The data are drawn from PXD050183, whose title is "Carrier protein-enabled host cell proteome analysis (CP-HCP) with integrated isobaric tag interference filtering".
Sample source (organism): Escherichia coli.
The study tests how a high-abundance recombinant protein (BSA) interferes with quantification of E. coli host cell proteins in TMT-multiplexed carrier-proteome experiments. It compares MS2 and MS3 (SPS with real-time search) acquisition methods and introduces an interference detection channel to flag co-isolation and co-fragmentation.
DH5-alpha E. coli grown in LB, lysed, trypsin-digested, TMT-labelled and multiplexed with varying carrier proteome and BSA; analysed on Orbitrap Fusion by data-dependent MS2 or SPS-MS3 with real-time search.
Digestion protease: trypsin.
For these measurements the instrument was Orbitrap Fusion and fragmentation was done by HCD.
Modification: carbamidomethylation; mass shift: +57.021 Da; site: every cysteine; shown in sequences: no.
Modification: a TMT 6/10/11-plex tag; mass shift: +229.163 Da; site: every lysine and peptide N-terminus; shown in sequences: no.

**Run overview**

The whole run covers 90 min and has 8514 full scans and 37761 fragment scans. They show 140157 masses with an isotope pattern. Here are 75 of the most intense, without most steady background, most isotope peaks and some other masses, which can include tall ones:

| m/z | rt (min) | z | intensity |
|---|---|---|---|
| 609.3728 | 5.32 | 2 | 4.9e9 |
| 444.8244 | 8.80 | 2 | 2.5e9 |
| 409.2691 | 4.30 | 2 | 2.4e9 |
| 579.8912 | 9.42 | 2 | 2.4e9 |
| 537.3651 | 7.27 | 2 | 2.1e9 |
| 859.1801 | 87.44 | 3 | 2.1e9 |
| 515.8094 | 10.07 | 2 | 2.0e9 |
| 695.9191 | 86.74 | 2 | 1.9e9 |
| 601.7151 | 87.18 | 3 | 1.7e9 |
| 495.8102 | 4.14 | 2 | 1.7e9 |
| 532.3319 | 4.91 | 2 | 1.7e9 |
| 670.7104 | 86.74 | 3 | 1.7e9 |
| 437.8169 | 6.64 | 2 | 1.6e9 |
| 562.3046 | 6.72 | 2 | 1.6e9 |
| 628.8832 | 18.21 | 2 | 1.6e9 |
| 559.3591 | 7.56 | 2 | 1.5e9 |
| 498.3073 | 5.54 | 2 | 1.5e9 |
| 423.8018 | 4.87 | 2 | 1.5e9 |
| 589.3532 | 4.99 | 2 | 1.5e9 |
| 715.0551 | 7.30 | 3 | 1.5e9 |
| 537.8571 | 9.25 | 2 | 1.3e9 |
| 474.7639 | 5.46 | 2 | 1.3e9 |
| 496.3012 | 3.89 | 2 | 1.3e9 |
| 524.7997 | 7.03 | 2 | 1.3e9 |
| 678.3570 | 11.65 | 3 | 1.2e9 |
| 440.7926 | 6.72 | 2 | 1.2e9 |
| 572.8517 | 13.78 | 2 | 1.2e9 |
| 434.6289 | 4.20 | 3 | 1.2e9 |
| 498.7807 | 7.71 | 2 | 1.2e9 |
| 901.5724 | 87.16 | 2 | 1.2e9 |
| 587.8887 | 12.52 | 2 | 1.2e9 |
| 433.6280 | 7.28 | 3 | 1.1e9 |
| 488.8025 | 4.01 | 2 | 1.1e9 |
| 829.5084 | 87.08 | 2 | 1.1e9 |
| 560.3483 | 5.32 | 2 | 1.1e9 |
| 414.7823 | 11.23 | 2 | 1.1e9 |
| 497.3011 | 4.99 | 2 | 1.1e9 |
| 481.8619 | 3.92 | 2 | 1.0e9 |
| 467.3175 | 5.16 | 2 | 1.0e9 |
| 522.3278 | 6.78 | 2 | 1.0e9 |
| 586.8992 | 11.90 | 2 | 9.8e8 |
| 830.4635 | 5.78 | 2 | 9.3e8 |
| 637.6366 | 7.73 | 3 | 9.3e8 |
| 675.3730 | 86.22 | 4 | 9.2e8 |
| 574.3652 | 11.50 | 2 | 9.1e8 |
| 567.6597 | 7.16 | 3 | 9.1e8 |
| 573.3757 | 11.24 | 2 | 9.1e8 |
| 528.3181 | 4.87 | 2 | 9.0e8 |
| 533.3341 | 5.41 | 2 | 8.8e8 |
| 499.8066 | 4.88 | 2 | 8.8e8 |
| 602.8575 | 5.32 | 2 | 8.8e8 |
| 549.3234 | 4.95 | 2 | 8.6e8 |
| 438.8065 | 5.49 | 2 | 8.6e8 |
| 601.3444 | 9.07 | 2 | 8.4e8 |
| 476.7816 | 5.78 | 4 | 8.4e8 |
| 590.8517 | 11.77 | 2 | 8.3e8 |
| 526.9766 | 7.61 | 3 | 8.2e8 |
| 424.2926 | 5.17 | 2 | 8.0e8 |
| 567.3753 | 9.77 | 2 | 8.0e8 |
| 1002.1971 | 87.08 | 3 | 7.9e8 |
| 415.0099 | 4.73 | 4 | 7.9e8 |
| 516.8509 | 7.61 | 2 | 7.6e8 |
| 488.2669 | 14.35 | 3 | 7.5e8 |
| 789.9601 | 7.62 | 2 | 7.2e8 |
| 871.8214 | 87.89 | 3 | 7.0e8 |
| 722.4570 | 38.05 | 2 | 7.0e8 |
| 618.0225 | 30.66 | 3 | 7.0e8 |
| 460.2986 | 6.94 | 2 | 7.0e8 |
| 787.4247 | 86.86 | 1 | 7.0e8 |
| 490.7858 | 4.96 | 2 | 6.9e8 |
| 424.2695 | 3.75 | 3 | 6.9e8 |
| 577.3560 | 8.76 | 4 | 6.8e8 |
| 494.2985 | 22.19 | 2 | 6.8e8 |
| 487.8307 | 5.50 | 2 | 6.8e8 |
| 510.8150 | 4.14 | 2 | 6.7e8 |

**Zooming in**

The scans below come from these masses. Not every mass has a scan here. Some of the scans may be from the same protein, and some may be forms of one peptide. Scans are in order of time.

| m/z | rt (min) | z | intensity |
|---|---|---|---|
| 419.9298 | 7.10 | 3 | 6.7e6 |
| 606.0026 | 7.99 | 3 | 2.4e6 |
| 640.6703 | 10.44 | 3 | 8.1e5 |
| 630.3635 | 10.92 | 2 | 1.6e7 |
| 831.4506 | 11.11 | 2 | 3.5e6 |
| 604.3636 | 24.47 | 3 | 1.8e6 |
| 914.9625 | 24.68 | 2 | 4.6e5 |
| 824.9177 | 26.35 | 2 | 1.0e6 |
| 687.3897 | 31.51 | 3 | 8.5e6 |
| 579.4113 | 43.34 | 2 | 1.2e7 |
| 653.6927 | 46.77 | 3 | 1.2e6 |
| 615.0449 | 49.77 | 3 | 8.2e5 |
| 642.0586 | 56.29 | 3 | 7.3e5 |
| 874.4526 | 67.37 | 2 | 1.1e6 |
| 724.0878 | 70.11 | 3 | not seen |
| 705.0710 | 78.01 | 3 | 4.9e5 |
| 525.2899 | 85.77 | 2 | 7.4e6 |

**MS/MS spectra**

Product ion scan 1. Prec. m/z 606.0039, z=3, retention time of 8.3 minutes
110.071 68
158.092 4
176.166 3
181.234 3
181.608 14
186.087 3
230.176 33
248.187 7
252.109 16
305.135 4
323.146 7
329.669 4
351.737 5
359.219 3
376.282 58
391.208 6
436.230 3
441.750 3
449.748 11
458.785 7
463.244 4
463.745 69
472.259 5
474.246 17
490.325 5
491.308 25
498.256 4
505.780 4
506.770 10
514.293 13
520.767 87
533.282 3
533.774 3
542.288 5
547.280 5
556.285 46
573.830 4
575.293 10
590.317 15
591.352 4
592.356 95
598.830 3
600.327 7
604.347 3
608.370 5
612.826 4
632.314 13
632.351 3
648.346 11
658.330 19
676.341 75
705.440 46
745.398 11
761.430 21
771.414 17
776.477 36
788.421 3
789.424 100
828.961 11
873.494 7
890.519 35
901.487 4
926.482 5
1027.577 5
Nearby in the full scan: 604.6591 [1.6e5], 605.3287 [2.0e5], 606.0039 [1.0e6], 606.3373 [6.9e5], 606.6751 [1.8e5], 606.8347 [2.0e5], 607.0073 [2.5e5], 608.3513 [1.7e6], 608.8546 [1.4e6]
Ion assignments: y1 +K at 376.282 | y2 +D at 491.308 | y3 +T at 592.356 | y4 +I at 705.440 | y5 +A at 776.477 | y6 +N at 890.519 | y7 +H at 1027.577 | y7²⁺ at 514.293 | b1 +E at 359.219 | b2 +D at 474.246 | b3 +T at 575.293 | b4 +T at 676.341 | b5 +I at 789.424 | b6 +H at 926.482 | b6²⁺ at 463.745 | b7²⁺ +N at 520.767 | b8²⁺ +A at 556.285 | b9²⁺ +I at 612.826 | y6-NH3 at 873.494 | y7-NH3²⁺ at 505.780 | b4-H2O at 658.330 | b5-H2O at 771.414 | b8-H2O²⁺ at 547.280 | a4 at 648.346 | a5 at 761.430 | precursor-NH3³⁺ at 600.327 | internal-NA-CO at 158.092 | internal-NA at 186.087 | internal-HN at 252.109 | internal-HNA at 323.146 | internal-IHNA at 436.230 | immonium H at 110.071
Top hit: EDTTIHNAITDK
Assignment confidence: very high
Protein: Probable two-component-system connector protein AriR (ariR, P75993)

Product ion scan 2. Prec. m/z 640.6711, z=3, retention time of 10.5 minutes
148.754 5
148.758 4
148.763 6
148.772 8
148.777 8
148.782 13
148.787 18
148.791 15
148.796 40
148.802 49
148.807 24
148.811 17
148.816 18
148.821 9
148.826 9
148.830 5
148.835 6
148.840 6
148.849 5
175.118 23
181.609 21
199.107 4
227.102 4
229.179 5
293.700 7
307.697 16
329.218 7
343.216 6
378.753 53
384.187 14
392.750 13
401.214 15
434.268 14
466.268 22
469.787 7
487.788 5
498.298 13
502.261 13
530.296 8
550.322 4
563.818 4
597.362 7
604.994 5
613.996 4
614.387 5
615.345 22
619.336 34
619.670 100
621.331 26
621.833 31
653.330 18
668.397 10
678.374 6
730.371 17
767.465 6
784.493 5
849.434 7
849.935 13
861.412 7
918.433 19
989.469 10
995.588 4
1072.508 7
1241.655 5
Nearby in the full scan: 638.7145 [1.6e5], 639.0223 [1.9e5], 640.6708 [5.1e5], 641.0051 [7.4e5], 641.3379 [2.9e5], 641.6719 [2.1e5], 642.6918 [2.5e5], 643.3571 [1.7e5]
Ion assignments: y1 +R at 175.118 | y3 +PE at 401.214 | y4 +T at 502.261 | y5 +I at 615.345 | y6 +D at 730.371 | y7 +M at 861.412 | y8 +G at 918.433 | y9 +A at 989.469 | b3 +RVE at 614.387 | b3²⁺ at 307.697 | b4²⁺ +A at 343.216 | b5 +V at 784.493 | b5²⁺ at 392.750 | b6²⁺ +M[Oxidation] at 466.268 | b8²⁺ +AG at 530.296 | b10²⁺ +MD at 653.330 | y3-NH3 at 384.187 | y10-CH4SO at 1072.508 | b3-NH3 at 597.362 | b4-NH3 at 668.397 | b5-NH3 at 767.465 | b8-CH4SO at 995.588 | b10-CH4SO at 1241.655 | precursor-CH4SO³⁺ at 619.336
Top hit: RVEAVM[Oxidation]AGMDITPER
Assignment confidence: very high
Protein: Putative ABC transporter arginine-binding protein 2 (artI, P30859)

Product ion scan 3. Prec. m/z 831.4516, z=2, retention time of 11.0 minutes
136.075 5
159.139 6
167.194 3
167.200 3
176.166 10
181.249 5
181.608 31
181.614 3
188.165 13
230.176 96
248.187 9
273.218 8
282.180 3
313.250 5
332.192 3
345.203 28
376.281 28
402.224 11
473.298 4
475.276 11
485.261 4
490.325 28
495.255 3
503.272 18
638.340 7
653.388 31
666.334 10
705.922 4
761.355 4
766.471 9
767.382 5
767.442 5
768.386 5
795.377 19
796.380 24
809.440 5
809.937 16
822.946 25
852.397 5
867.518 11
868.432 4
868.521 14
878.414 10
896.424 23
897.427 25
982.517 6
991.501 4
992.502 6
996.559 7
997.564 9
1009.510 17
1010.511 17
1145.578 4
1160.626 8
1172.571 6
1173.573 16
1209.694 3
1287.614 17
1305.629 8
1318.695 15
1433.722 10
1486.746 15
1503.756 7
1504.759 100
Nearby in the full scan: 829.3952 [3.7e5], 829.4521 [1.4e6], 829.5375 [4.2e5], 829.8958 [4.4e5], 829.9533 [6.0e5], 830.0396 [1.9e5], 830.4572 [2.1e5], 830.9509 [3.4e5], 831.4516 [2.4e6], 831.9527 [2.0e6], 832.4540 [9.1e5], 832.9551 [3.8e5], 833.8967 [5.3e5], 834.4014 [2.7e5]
Ion assignments: y1 +K at 376.281 | y2 +N at 490.325 | y3 +Y at 653.388 | y4 +I at 766.471 | y5 +T at 867.518 | y6 +E at 996.559 | b1 +D at 345.203 | b2 +G at 402.224 | b3 +T at 503.272 | b4 +Y at 666.334 | b5 +E at 795.377 | b6 +T at 896.424 | b7 +I at 1009.510 | b8 +Y at 1172.571 | y2-NH3 at 473.298 | b3-H2O at 485.261 | b6-H2O at 878.414 | b7-H2O at 991.501 | a3 at 475.276 | a4 at 638.340 | a5 at 767.382 | a6 at 868.432 | precursor-NH3²⁺ at 822.946 | immonium Y at 136.075 | b6+i at 897.427 | y6+i at 997.564 | b7+i at 1010.511
Top hit: DGTYETIYNK
Assignment confidence: very high
Protein: Putative ABC transporter arginine-binding protein 2 (artI, P30859)

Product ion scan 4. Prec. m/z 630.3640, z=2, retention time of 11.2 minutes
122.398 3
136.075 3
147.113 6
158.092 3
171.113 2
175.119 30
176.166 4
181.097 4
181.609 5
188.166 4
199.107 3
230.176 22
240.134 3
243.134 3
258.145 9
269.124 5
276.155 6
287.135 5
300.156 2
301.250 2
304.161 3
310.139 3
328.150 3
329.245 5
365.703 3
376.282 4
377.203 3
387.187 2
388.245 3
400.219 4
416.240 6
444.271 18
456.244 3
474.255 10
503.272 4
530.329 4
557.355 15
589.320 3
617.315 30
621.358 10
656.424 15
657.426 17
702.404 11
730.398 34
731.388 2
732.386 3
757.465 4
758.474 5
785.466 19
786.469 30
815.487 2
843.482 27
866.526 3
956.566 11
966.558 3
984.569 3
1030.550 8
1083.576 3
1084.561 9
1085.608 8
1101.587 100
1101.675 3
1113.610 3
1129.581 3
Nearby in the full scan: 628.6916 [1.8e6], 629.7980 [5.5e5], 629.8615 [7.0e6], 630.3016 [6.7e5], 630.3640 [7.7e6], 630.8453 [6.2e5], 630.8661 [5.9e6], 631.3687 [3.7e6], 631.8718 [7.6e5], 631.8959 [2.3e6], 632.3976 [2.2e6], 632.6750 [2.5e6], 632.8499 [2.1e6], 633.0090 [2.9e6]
Ion assignments: y1 +R at 175.119 | y2 +E at 304.161 | y4 +LL at 530.329 | y6 +NI at 757.465 | b2 +GE at 416.240 | b3 +S at 503.272 | b4 +N at 617.315 | b5 +I at 730.398 | b6 +L at 843.482 | b7 +L at 956.566 | b8 +E at 1085.608 | y1-NH3 at 158.092 | y2-NH3 at 287.135 | y3-NH3 at 400.219 | a2 at 388.245 | a4 at 589.320 | a5 at 702.404 | a6 at 815.487 | precursor-H2O²⁺ at 621.358
Top hit: GESNILLER
Assignment confidence: very high
Protein: Bifunctional protein PutA (putA, P09546)

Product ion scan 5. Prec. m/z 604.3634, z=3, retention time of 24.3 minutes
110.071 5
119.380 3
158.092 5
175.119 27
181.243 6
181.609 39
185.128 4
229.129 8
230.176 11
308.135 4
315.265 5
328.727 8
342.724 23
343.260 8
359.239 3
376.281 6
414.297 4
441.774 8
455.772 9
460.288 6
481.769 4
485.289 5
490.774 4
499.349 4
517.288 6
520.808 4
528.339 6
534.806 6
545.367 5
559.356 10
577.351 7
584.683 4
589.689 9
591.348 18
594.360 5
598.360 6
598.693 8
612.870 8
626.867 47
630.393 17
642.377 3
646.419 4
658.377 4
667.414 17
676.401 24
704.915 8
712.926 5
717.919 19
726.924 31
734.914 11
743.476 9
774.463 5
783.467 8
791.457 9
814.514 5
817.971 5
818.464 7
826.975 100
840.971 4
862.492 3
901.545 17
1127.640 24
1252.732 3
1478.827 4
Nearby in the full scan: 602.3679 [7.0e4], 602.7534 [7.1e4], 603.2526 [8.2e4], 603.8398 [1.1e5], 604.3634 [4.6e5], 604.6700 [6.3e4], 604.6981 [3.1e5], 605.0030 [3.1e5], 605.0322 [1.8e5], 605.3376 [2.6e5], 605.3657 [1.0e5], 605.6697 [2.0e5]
Ion assignments: y1 +R at 175.119 | y3 +LA at 359.239 | y4 +T at 460.288 | y5 +V at 559.356 | y6 +A at 630.393 | y7 +L at 743.476 | y8 +A at 814.514 | y9 +S at 901.545 | y11 +PE at 1127.640 | y12²⁺ +R at 642.377 | y14²⁺ +AN at 734.914 | b1 +L at 343.260 | b2 +A at 414.297 | b3 +N at 528.339 | b4²⁺ +R at 342.724 | b6²⁺ +PE at 455.772 | b8²⁺ +SA at 534.806 | b9²⁺ +L at 591.348 | b10 +A at 1252.732 | b10²⁺ at 626.867 | b11²⁺ +V at 676.401 | b12²⁺ +T at 726.924 | b13²⁺ +L at 783.467 | y1-NH3 at 158.092 | y2-NH3 at 229.129 | b4-NH3 at 667.414 | b7-NH3²⁺ at 490.774 | b12-H2O²⁺ at 717.919 | b13-H2O²⁺ at 774.463 | a1 at 315.265 | precursor-H2O³⁺ at 598.360 | precursor-NH3³⁺ at 598.693 | internal-AL at 185.128
Top hit: LANRPESALAVTLAR
Assignment confidence: very high
Protein: Bifunctional protein PutA (putA, P09546)

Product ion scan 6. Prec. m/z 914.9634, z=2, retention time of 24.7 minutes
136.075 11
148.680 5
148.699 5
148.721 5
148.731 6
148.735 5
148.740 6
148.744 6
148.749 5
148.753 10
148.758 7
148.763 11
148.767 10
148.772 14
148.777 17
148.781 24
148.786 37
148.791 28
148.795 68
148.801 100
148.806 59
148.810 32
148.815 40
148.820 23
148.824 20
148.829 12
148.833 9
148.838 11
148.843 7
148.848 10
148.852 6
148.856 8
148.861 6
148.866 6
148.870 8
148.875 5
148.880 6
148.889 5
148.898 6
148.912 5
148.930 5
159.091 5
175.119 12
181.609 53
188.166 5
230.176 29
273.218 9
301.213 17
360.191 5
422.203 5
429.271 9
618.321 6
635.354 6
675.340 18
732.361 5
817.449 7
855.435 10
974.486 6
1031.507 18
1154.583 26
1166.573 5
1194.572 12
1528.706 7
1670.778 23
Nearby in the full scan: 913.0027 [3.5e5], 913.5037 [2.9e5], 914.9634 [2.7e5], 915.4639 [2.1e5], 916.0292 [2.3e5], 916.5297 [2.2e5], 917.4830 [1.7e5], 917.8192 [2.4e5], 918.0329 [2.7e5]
Ion assignments: y1 +R at 175.119 | y5 at 635.354 | y7 +GY at 855.435 | y10 +GLE at 1154.583 | y13 +QMD at 1528.706 | b1 +A at 301.213 | b2 +Q at 429.271 | b4 +MD at 675.340 | b5 +G at 732.361 | b7 +LE at 974.486 | b8 +G at 1031.507 | b9 +Y at 1194.572 | y3-NH3 at 422.203 | y5-NH3 at 618.321 | a9 at 1166.573 | immonium Y at 136.075
Top hit: AQMDGLEGYPVYTR
Assignment confidence: very high
Protein: Bifunctional protein PutA (putA, P09546)

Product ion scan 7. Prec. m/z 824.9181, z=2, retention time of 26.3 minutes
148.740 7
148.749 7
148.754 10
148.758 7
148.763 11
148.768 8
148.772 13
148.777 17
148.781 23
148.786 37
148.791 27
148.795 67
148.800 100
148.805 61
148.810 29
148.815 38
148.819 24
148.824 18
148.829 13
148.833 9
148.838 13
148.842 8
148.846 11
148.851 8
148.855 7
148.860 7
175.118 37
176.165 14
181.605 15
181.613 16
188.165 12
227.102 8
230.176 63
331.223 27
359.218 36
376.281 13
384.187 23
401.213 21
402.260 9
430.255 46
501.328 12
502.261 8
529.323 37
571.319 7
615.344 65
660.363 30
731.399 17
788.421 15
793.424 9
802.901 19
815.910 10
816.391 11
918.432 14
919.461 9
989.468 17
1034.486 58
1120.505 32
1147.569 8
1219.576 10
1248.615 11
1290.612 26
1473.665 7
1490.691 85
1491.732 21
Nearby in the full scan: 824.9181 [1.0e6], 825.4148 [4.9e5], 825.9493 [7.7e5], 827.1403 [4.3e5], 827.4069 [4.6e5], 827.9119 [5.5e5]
Compared with scan 2, this peptide measures about 271.17 Da lighter. Shared peaks include that scan's y1, y3, y4, y5, y8 and y9.
Ion assignments: y1 +R at 175.118 | y3 +PE at 401.213 | y4 +T at 502.261 | y5 +I at 615.344 | y8 +GMD at 918.432 | y9 +A at 989.468 | y10 +M at 1120.505 | y11 +V at 1219.576 | y12 +A at 1290.612 | b1 +E at 359.218 | b2 +A at 430.255 | b3 +V at 529.323 | b4 +M at 660.363 | b5 +A at 731.399 | b6 +G at 788.421 | b7 +M at 919.461 | b8 +D at 1034.486 | b9 +I at 1147.569 | b10 +T at 1248.615 | y3-NH3 at 384.187 | a1 at 331.223 | a2 at 402.260 | a3 at 501.328 | precursor-H2O²⁺ at 815.910 | precursor-NH3²⁺ at 816.391 | internal-PE at 227.102
Top hit: EAVMAGMDITPER
Assignment confidence: very high
Protein: Putative ABC transporter arginine-binding protein 2 (artI, P30859)

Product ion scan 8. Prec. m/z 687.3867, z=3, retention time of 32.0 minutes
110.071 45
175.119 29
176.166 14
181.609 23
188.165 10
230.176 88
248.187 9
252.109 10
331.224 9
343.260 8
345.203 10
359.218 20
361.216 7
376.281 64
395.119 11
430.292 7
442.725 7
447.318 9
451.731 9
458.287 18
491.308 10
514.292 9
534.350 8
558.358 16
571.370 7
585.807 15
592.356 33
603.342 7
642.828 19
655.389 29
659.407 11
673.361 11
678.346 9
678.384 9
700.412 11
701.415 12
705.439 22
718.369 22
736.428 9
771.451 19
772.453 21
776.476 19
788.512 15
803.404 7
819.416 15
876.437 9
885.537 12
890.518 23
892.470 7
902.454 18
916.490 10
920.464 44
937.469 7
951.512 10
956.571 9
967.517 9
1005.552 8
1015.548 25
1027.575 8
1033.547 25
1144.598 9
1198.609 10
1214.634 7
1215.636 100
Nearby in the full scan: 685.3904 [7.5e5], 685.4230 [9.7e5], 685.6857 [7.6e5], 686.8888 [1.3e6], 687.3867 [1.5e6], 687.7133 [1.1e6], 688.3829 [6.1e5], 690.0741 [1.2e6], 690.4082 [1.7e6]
Relative to scan 1, the neutral mass is about 244.15 Da heavier. The peaks in common include that scan's y1, y2, y3, y4, y5, y6, y7 and y7²⁺. Shifted by that mass, divided by the ion's charge: that scan's b6²⁺ to 585.807 (b8²⁺ here), b7²⁺ to 642.828 (b9²⁺ here), b8²⁺ to 678.346 (b10²⁺ here).
Ion assignments: y1 +K at 376.281 | y2 +D at 491.308 | y3 +T at 592.356 | y4 +I at 705.439 | y5 +A at 776.476 | y6 +N at 890.518 | y7 +H at 1027.575 | y7²⁺ at 514.292 | b1 +M at 361.216 | b3 +LE at 603.342 | b4 +D at 718.369 | b5 +T at 819.416 | b6 +T at 920.464 | b7 +I at 1033.547 | b8²⁺ +H at 585.807 | b9²⁺ +N at 642.828 | b10²⁺ +A at 678.346 | b6-H2O at 902.454 | b7-H2O at 1015.548 | a6 at 892.470 | a7 at 1005.552 | immonium H at 110.071
Top hit: MLEDTTIHNAITDK
Assignment confidence: high
Protein: Probable two-component-system connector protein AriR (ariR, P75993)

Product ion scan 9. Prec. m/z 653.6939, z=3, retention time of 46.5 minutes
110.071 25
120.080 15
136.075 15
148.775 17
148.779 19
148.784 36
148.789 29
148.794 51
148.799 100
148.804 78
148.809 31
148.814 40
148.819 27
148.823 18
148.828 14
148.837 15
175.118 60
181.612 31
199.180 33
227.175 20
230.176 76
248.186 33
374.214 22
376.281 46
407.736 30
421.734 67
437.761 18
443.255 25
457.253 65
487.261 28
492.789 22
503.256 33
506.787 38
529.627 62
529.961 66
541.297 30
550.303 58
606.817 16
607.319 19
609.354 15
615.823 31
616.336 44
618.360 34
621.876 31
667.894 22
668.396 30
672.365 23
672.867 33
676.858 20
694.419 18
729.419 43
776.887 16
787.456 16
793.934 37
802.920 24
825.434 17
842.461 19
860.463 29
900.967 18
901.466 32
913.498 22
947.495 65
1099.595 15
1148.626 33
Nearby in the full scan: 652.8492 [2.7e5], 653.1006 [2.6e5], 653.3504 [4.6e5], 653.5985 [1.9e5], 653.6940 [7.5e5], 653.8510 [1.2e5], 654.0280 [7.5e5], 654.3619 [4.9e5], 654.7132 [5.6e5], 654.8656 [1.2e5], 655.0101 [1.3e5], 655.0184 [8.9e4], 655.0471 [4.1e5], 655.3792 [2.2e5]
Ion assignments: y1 +R at 175.118 | y3 +QA at 374.214 | y4 +E at 503.256 | y5 +L at 616.336 | y6 +L at 729.419 | y7 +M at 860.463 | y8 +S at 947.495 | b5 at 842.461 | b5²⁺ at 421.734 | b6 +A at 913.498 | b6²⁺ at 457.253 | b7²⁺ +V at 506.787 | b8 +S at 1099.595 | b8²⁺ at 550.303 | b9²⁺ +M at 615.823 | b10²⁺ +L at 672.365 | b5-NH3 at 825.434 | b8-H2O²⁺ at 541.297 | b9-H2O²⁺ at 606.817 | b9-NH3²⁺ at 607.319 | internal-MLLE at 487.261 | b10²⁺+i at 672.867
Top hit: RPETEAVSMLLEQAR
Assignment confidence: very high
Protein: Bifunctional protein PutA (putA, P09546)

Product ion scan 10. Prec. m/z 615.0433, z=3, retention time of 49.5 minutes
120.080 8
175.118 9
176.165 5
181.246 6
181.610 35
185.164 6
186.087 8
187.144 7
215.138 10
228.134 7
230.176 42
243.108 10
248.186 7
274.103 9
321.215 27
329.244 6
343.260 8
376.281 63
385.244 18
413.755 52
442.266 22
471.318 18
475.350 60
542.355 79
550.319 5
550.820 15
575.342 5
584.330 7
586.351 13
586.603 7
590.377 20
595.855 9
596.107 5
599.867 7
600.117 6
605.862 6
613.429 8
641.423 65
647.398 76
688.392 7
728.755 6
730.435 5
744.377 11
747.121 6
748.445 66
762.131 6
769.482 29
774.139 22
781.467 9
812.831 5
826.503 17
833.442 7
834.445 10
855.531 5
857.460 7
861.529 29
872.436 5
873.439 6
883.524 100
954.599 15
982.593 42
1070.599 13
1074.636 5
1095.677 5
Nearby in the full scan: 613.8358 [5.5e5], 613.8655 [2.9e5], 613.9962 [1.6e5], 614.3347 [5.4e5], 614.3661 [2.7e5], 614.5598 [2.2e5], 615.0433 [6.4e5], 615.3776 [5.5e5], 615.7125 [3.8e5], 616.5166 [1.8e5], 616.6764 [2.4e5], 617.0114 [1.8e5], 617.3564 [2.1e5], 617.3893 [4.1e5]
Ion assignments: -
Top hit: no peptide assigned

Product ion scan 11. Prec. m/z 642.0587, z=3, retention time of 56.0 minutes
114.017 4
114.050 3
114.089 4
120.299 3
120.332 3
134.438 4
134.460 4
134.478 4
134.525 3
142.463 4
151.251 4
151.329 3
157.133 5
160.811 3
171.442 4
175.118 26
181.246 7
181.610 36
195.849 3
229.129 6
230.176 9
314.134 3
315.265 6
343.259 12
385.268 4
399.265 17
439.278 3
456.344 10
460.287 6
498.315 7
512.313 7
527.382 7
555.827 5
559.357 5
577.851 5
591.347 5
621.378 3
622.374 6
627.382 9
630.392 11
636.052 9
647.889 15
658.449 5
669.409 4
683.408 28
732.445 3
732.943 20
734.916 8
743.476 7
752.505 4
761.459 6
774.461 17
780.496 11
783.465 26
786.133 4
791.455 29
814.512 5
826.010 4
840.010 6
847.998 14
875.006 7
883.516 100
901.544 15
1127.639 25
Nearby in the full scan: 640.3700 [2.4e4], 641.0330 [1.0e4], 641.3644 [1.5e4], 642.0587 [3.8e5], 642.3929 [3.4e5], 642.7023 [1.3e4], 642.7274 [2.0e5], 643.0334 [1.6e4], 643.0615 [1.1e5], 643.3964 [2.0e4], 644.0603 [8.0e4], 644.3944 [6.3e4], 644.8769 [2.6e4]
Against scan 5, this peptide measures about 113.09 Da heavier. The peaks in common include scan 5's y4, y5, y6, y7, y8, y9, y11 and y14²⁺. Moved by the same mass, divided by the ion's charge: that scan's b2 to 527.382 (b3 here), b4²⁺ to 399.265 (b5²⁺ here), b6²⁺ to 512.313 (b7²⁺ here), b8²⁺ to 591.347 (b9²⁺ here), b9²⁺ to 647.889 (b10²⁺ here).
Ion assignments: y1 +R at 175.118 | y4 +TLA at 460.287 | y5 +V at 559.357 | y6 +A at 630.392 | y7 +L at 743.476 | y8 +A at 814.512 | y9 +S at 901.544 | y11 +PE at 1127.639 | y14²⁺ +ANR at 734.916 | y15²⁺ +L at 791.455 | b1 +L at 343.259 | b2 +L at 456.344 | b3 +A at 527.382 | b5²⁺ +NR at 399.265 | b7²⁺ +PE at 512.313 | b8²⁺ +S at 555.827 | b9²⁺ +A at 591.347 | b10²⁺ +L at 647.889 | b11²⁺ +A at 683.408 | b12²⁺ +V at 732.943 | b13²⁺ +T at 783.465 | b14²⁺ +L at 840.010 | y2-NH3 at 229.129 | b5-NH3 at 780.496 | b6-NH3²⁺ at 439.278 | b13-H2O²⁺ at 774.461 | a1 at 315.265 | precursor-H2O³⁺ at 636.052 | internal-PES at 314.134
Top hit: LLANRPESALAVTLAR
Assignment confidence: very high
Protein: Bifunctional protein PutA (putA, P09546)

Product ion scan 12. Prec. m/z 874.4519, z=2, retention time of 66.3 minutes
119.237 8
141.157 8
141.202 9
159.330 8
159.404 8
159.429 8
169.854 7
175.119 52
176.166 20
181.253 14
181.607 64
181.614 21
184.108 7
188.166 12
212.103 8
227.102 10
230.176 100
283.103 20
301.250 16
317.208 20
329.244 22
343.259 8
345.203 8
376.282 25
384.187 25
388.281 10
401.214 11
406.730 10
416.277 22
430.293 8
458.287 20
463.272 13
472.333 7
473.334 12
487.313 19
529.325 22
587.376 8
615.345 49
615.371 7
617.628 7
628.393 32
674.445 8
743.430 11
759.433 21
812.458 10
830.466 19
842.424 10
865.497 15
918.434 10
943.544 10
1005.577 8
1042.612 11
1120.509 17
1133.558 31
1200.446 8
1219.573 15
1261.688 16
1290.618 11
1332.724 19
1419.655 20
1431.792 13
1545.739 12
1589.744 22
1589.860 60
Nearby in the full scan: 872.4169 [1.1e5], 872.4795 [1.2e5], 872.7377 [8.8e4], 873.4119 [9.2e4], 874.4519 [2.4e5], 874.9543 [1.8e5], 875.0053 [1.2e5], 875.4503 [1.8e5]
Against scan 7, the neutral mass is about 99.07 Da heavier. Recurring here: that scan's y1, y3, y5, y8, y10, y11 and y12. Shifted by that mass: scan 7's b1 to 458.287 (b2 here), b2 to 529.325 (b3 here), b3 to 628.393 (b4 here), b4 to 759.433 (b5 here), b5 to 830.466 (b6 here).
Ion assignments: y1 +R at 175.119 | y3 +PE at 401.214 | y5 +IT at 615.345 | y8 +GMD at 918.434 | y10 +MA at 1120.509 | y11 +V at 1219.573 | y12 +A at 1290.618 | y13 +E at 1419.655 | b1 +V at 329.244 | b2 +E at 458.287 | b3 +A at 529.325 | b4 +V at 628.393 | b5 +M at 759.433 | b6 +A at 830.466 | b9 +GMD at 1133.558 | y3-NH3 at 384.187 | b6-H2O at 812.458 | a2 at 430.293
Top hit: VEAVMAGMDITPER
Assignment confidence: very high
Protein: Putative ABC transporter arginine-binding protein 2 (artI, P30859)

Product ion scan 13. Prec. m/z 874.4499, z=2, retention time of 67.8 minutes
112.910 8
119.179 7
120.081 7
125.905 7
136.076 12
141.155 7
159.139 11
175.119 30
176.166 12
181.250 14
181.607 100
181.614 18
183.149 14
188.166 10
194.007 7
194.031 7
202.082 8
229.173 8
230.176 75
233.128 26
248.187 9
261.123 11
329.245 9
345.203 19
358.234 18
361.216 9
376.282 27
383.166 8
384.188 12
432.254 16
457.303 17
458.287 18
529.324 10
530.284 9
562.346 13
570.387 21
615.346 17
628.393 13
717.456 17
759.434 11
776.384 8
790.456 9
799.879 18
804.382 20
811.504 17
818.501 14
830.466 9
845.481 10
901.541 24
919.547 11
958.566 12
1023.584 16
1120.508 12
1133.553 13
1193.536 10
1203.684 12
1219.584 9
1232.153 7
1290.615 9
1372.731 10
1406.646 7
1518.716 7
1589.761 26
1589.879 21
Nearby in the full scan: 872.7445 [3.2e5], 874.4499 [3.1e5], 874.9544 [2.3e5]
The same precursor as scan 12, but 2 min later. The peaks in common include that scan's b5, b6, b9, y1, y5, y10, y11 and y12.
Ion assignments: y1 +R at 175.119 | y5 at 615.346 | y10 at 1120.508 | y11 +V at 1219.584 | y12 +A at 1290.615 | b1 +V at 329.245 | b2 +E at 458.287 | b3 +A at 529.324 | b4 +V at 628.393 | b5 +M at 759.434 | b6 +A at 830.466 | b9 +GMD at 1133.553 | y3-NH3 at 384.188
Top hit: VEAVMAGMDITPER
Assignment confidence: very high
Protein: Putative ABC transporter arginine-binding protein 2 (artI, P30859)

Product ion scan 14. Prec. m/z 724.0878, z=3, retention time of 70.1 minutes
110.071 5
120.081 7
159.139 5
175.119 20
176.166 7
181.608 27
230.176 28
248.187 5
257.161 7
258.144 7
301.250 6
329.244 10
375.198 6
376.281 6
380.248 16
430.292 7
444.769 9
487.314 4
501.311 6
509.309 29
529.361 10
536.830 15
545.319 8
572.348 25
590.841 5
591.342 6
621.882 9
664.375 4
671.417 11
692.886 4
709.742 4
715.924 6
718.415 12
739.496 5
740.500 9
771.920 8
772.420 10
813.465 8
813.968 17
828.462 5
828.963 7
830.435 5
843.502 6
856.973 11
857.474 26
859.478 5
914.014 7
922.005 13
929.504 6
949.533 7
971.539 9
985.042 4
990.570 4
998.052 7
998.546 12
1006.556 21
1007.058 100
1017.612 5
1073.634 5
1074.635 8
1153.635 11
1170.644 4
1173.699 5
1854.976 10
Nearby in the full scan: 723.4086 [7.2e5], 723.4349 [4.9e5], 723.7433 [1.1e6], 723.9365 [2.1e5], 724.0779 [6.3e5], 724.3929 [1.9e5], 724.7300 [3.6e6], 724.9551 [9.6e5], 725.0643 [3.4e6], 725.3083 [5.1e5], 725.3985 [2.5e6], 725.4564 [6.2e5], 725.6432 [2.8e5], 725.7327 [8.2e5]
Ion assignments: y1 +R at 175.119 | y9 at 843.502 | y10 +F at 990.570 | y11 +Y at 1153.635 | y13²⁺ +KD at 813.465 | b1 +V at 329.244 | b2 +T at 430.292 | b3 +D at 545.319 | b5 +KD at 1017.612 | b5²⁺ at 509.309 | b6²⁺ +Y at 590.841 | b7²⁺ +F at 664.375 | b8²⁺ +G at 692.886 | b10²⁺ +TG at 771.920 | b11²⁺ +L at 828.462 | b12²⁺ +G at 856.973 | b15²⁺ +IAV at 998.546 | y2-NH3 at 257.161 | a1 at 301.250 | precursor-NH3³⁺ at 718.415 | immonium F at 120.081 | b6²⁺+i at 591.342 | b10²⁺+i at 772.420 | b11²⁺+i at 828.963
Top hit: VTDKDYFGTGLGIAVR
Assignment confidence: very high
Protein: Putative ABC transporter arginine-binding protein 2 (artI, P30859)

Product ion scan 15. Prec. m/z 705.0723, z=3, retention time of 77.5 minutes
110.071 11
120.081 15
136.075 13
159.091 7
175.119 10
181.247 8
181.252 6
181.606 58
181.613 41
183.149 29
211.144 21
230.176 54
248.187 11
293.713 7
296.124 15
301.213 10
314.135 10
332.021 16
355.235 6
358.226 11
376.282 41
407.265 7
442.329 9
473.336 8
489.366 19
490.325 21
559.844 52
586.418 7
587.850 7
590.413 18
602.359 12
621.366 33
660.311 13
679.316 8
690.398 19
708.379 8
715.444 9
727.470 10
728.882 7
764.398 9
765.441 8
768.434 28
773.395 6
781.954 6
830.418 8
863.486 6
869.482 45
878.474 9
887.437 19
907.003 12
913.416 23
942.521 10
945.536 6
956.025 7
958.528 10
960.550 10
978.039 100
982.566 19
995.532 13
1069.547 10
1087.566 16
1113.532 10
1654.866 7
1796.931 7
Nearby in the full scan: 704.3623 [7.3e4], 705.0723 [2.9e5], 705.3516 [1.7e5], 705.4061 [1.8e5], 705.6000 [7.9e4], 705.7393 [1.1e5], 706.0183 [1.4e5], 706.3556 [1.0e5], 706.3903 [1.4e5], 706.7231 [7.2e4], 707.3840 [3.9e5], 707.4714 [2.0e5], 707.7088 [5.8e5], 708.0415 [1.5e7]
Ion assignments: y1 +K at 376.282 | y2 +L at 489.366 | y3 +T at 590.413 | y4 +H at 727.470 | b2 +VL at 442.329 | b3 +C at 602.359 | b4 +L at 715.444 | b6 +QD at 958.528 | b7 +E at 1087.566 | b13²⁺ at 869.482 | y4-H2O²⁺ at 355.235 | y12-NH3 at 1654.866 | b7-H2O at 1069.547 | immonium H at 110.071
Top hit: VLCLQDEIADHTLK
Assignment confidence: very high
Protein: Bifunctional protein PutA (putA, P09546)

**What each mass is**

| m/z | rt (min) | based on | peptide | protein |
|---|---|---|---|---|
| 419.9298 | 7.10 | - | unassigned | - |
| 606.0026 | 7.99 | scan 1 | EDTTIHNAITDK | ariR |
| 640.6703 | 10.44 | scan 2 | RVEAVM[Oxidation]AGMDITPER | artI |
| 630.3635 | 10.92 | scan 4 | GESNILLER | putA |
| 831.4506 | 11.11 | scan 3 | DGTYETIYNK | artI |
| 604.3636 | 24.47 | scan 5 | LANRPESALAVTLAR | putA |
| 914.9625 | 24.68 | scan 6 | AQMDGLEGYPVYTR | putA |
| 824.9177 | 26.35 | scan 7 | EAVMAGMDITPER | artI |
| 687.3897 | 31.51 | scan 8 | MLEDTTIHNAITDK | ariR |
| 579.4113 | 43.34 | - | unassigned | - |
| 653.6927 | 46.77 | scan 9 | RPETEAVSMLLEQAR | putA |
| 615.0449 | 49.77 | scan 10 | unassigned | - |
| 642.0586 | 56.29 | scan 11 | LLANRPESALAVTLAR | putA |
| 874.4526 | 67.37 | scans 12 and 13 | VEAVMAGMDITPER | artI |
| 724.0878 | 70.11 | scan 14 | VTDKDYFGTGLGIAVR | artI |
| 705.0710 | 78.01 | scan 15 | VLCLQDEIADHTLK | putA |
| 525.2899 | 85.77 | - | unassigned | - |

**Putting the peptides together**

- Scans 1 and 8: 2 peptides of Probable two-component-system connector protein AriR (ariR, P75993). These scans cover residues 1-14 of its 88 residues.
- Scans 2, 3, 7, 12, 13 and 14: 5 peptides of Putative ABC transporter arginine-binding protein 2 (artI, P30859). These scans cover residues 80-94, 195-210 and 230-239 of its 243 residues.
- Scans 4, 5, 6, 9, 11 and 15: 6 peptides of Bifunctional protein PutA (putA, P09546). These scans cover residues 101-115, 445-458, 922-935, 1109-1124 and 1288-1296 of its 1320 residues.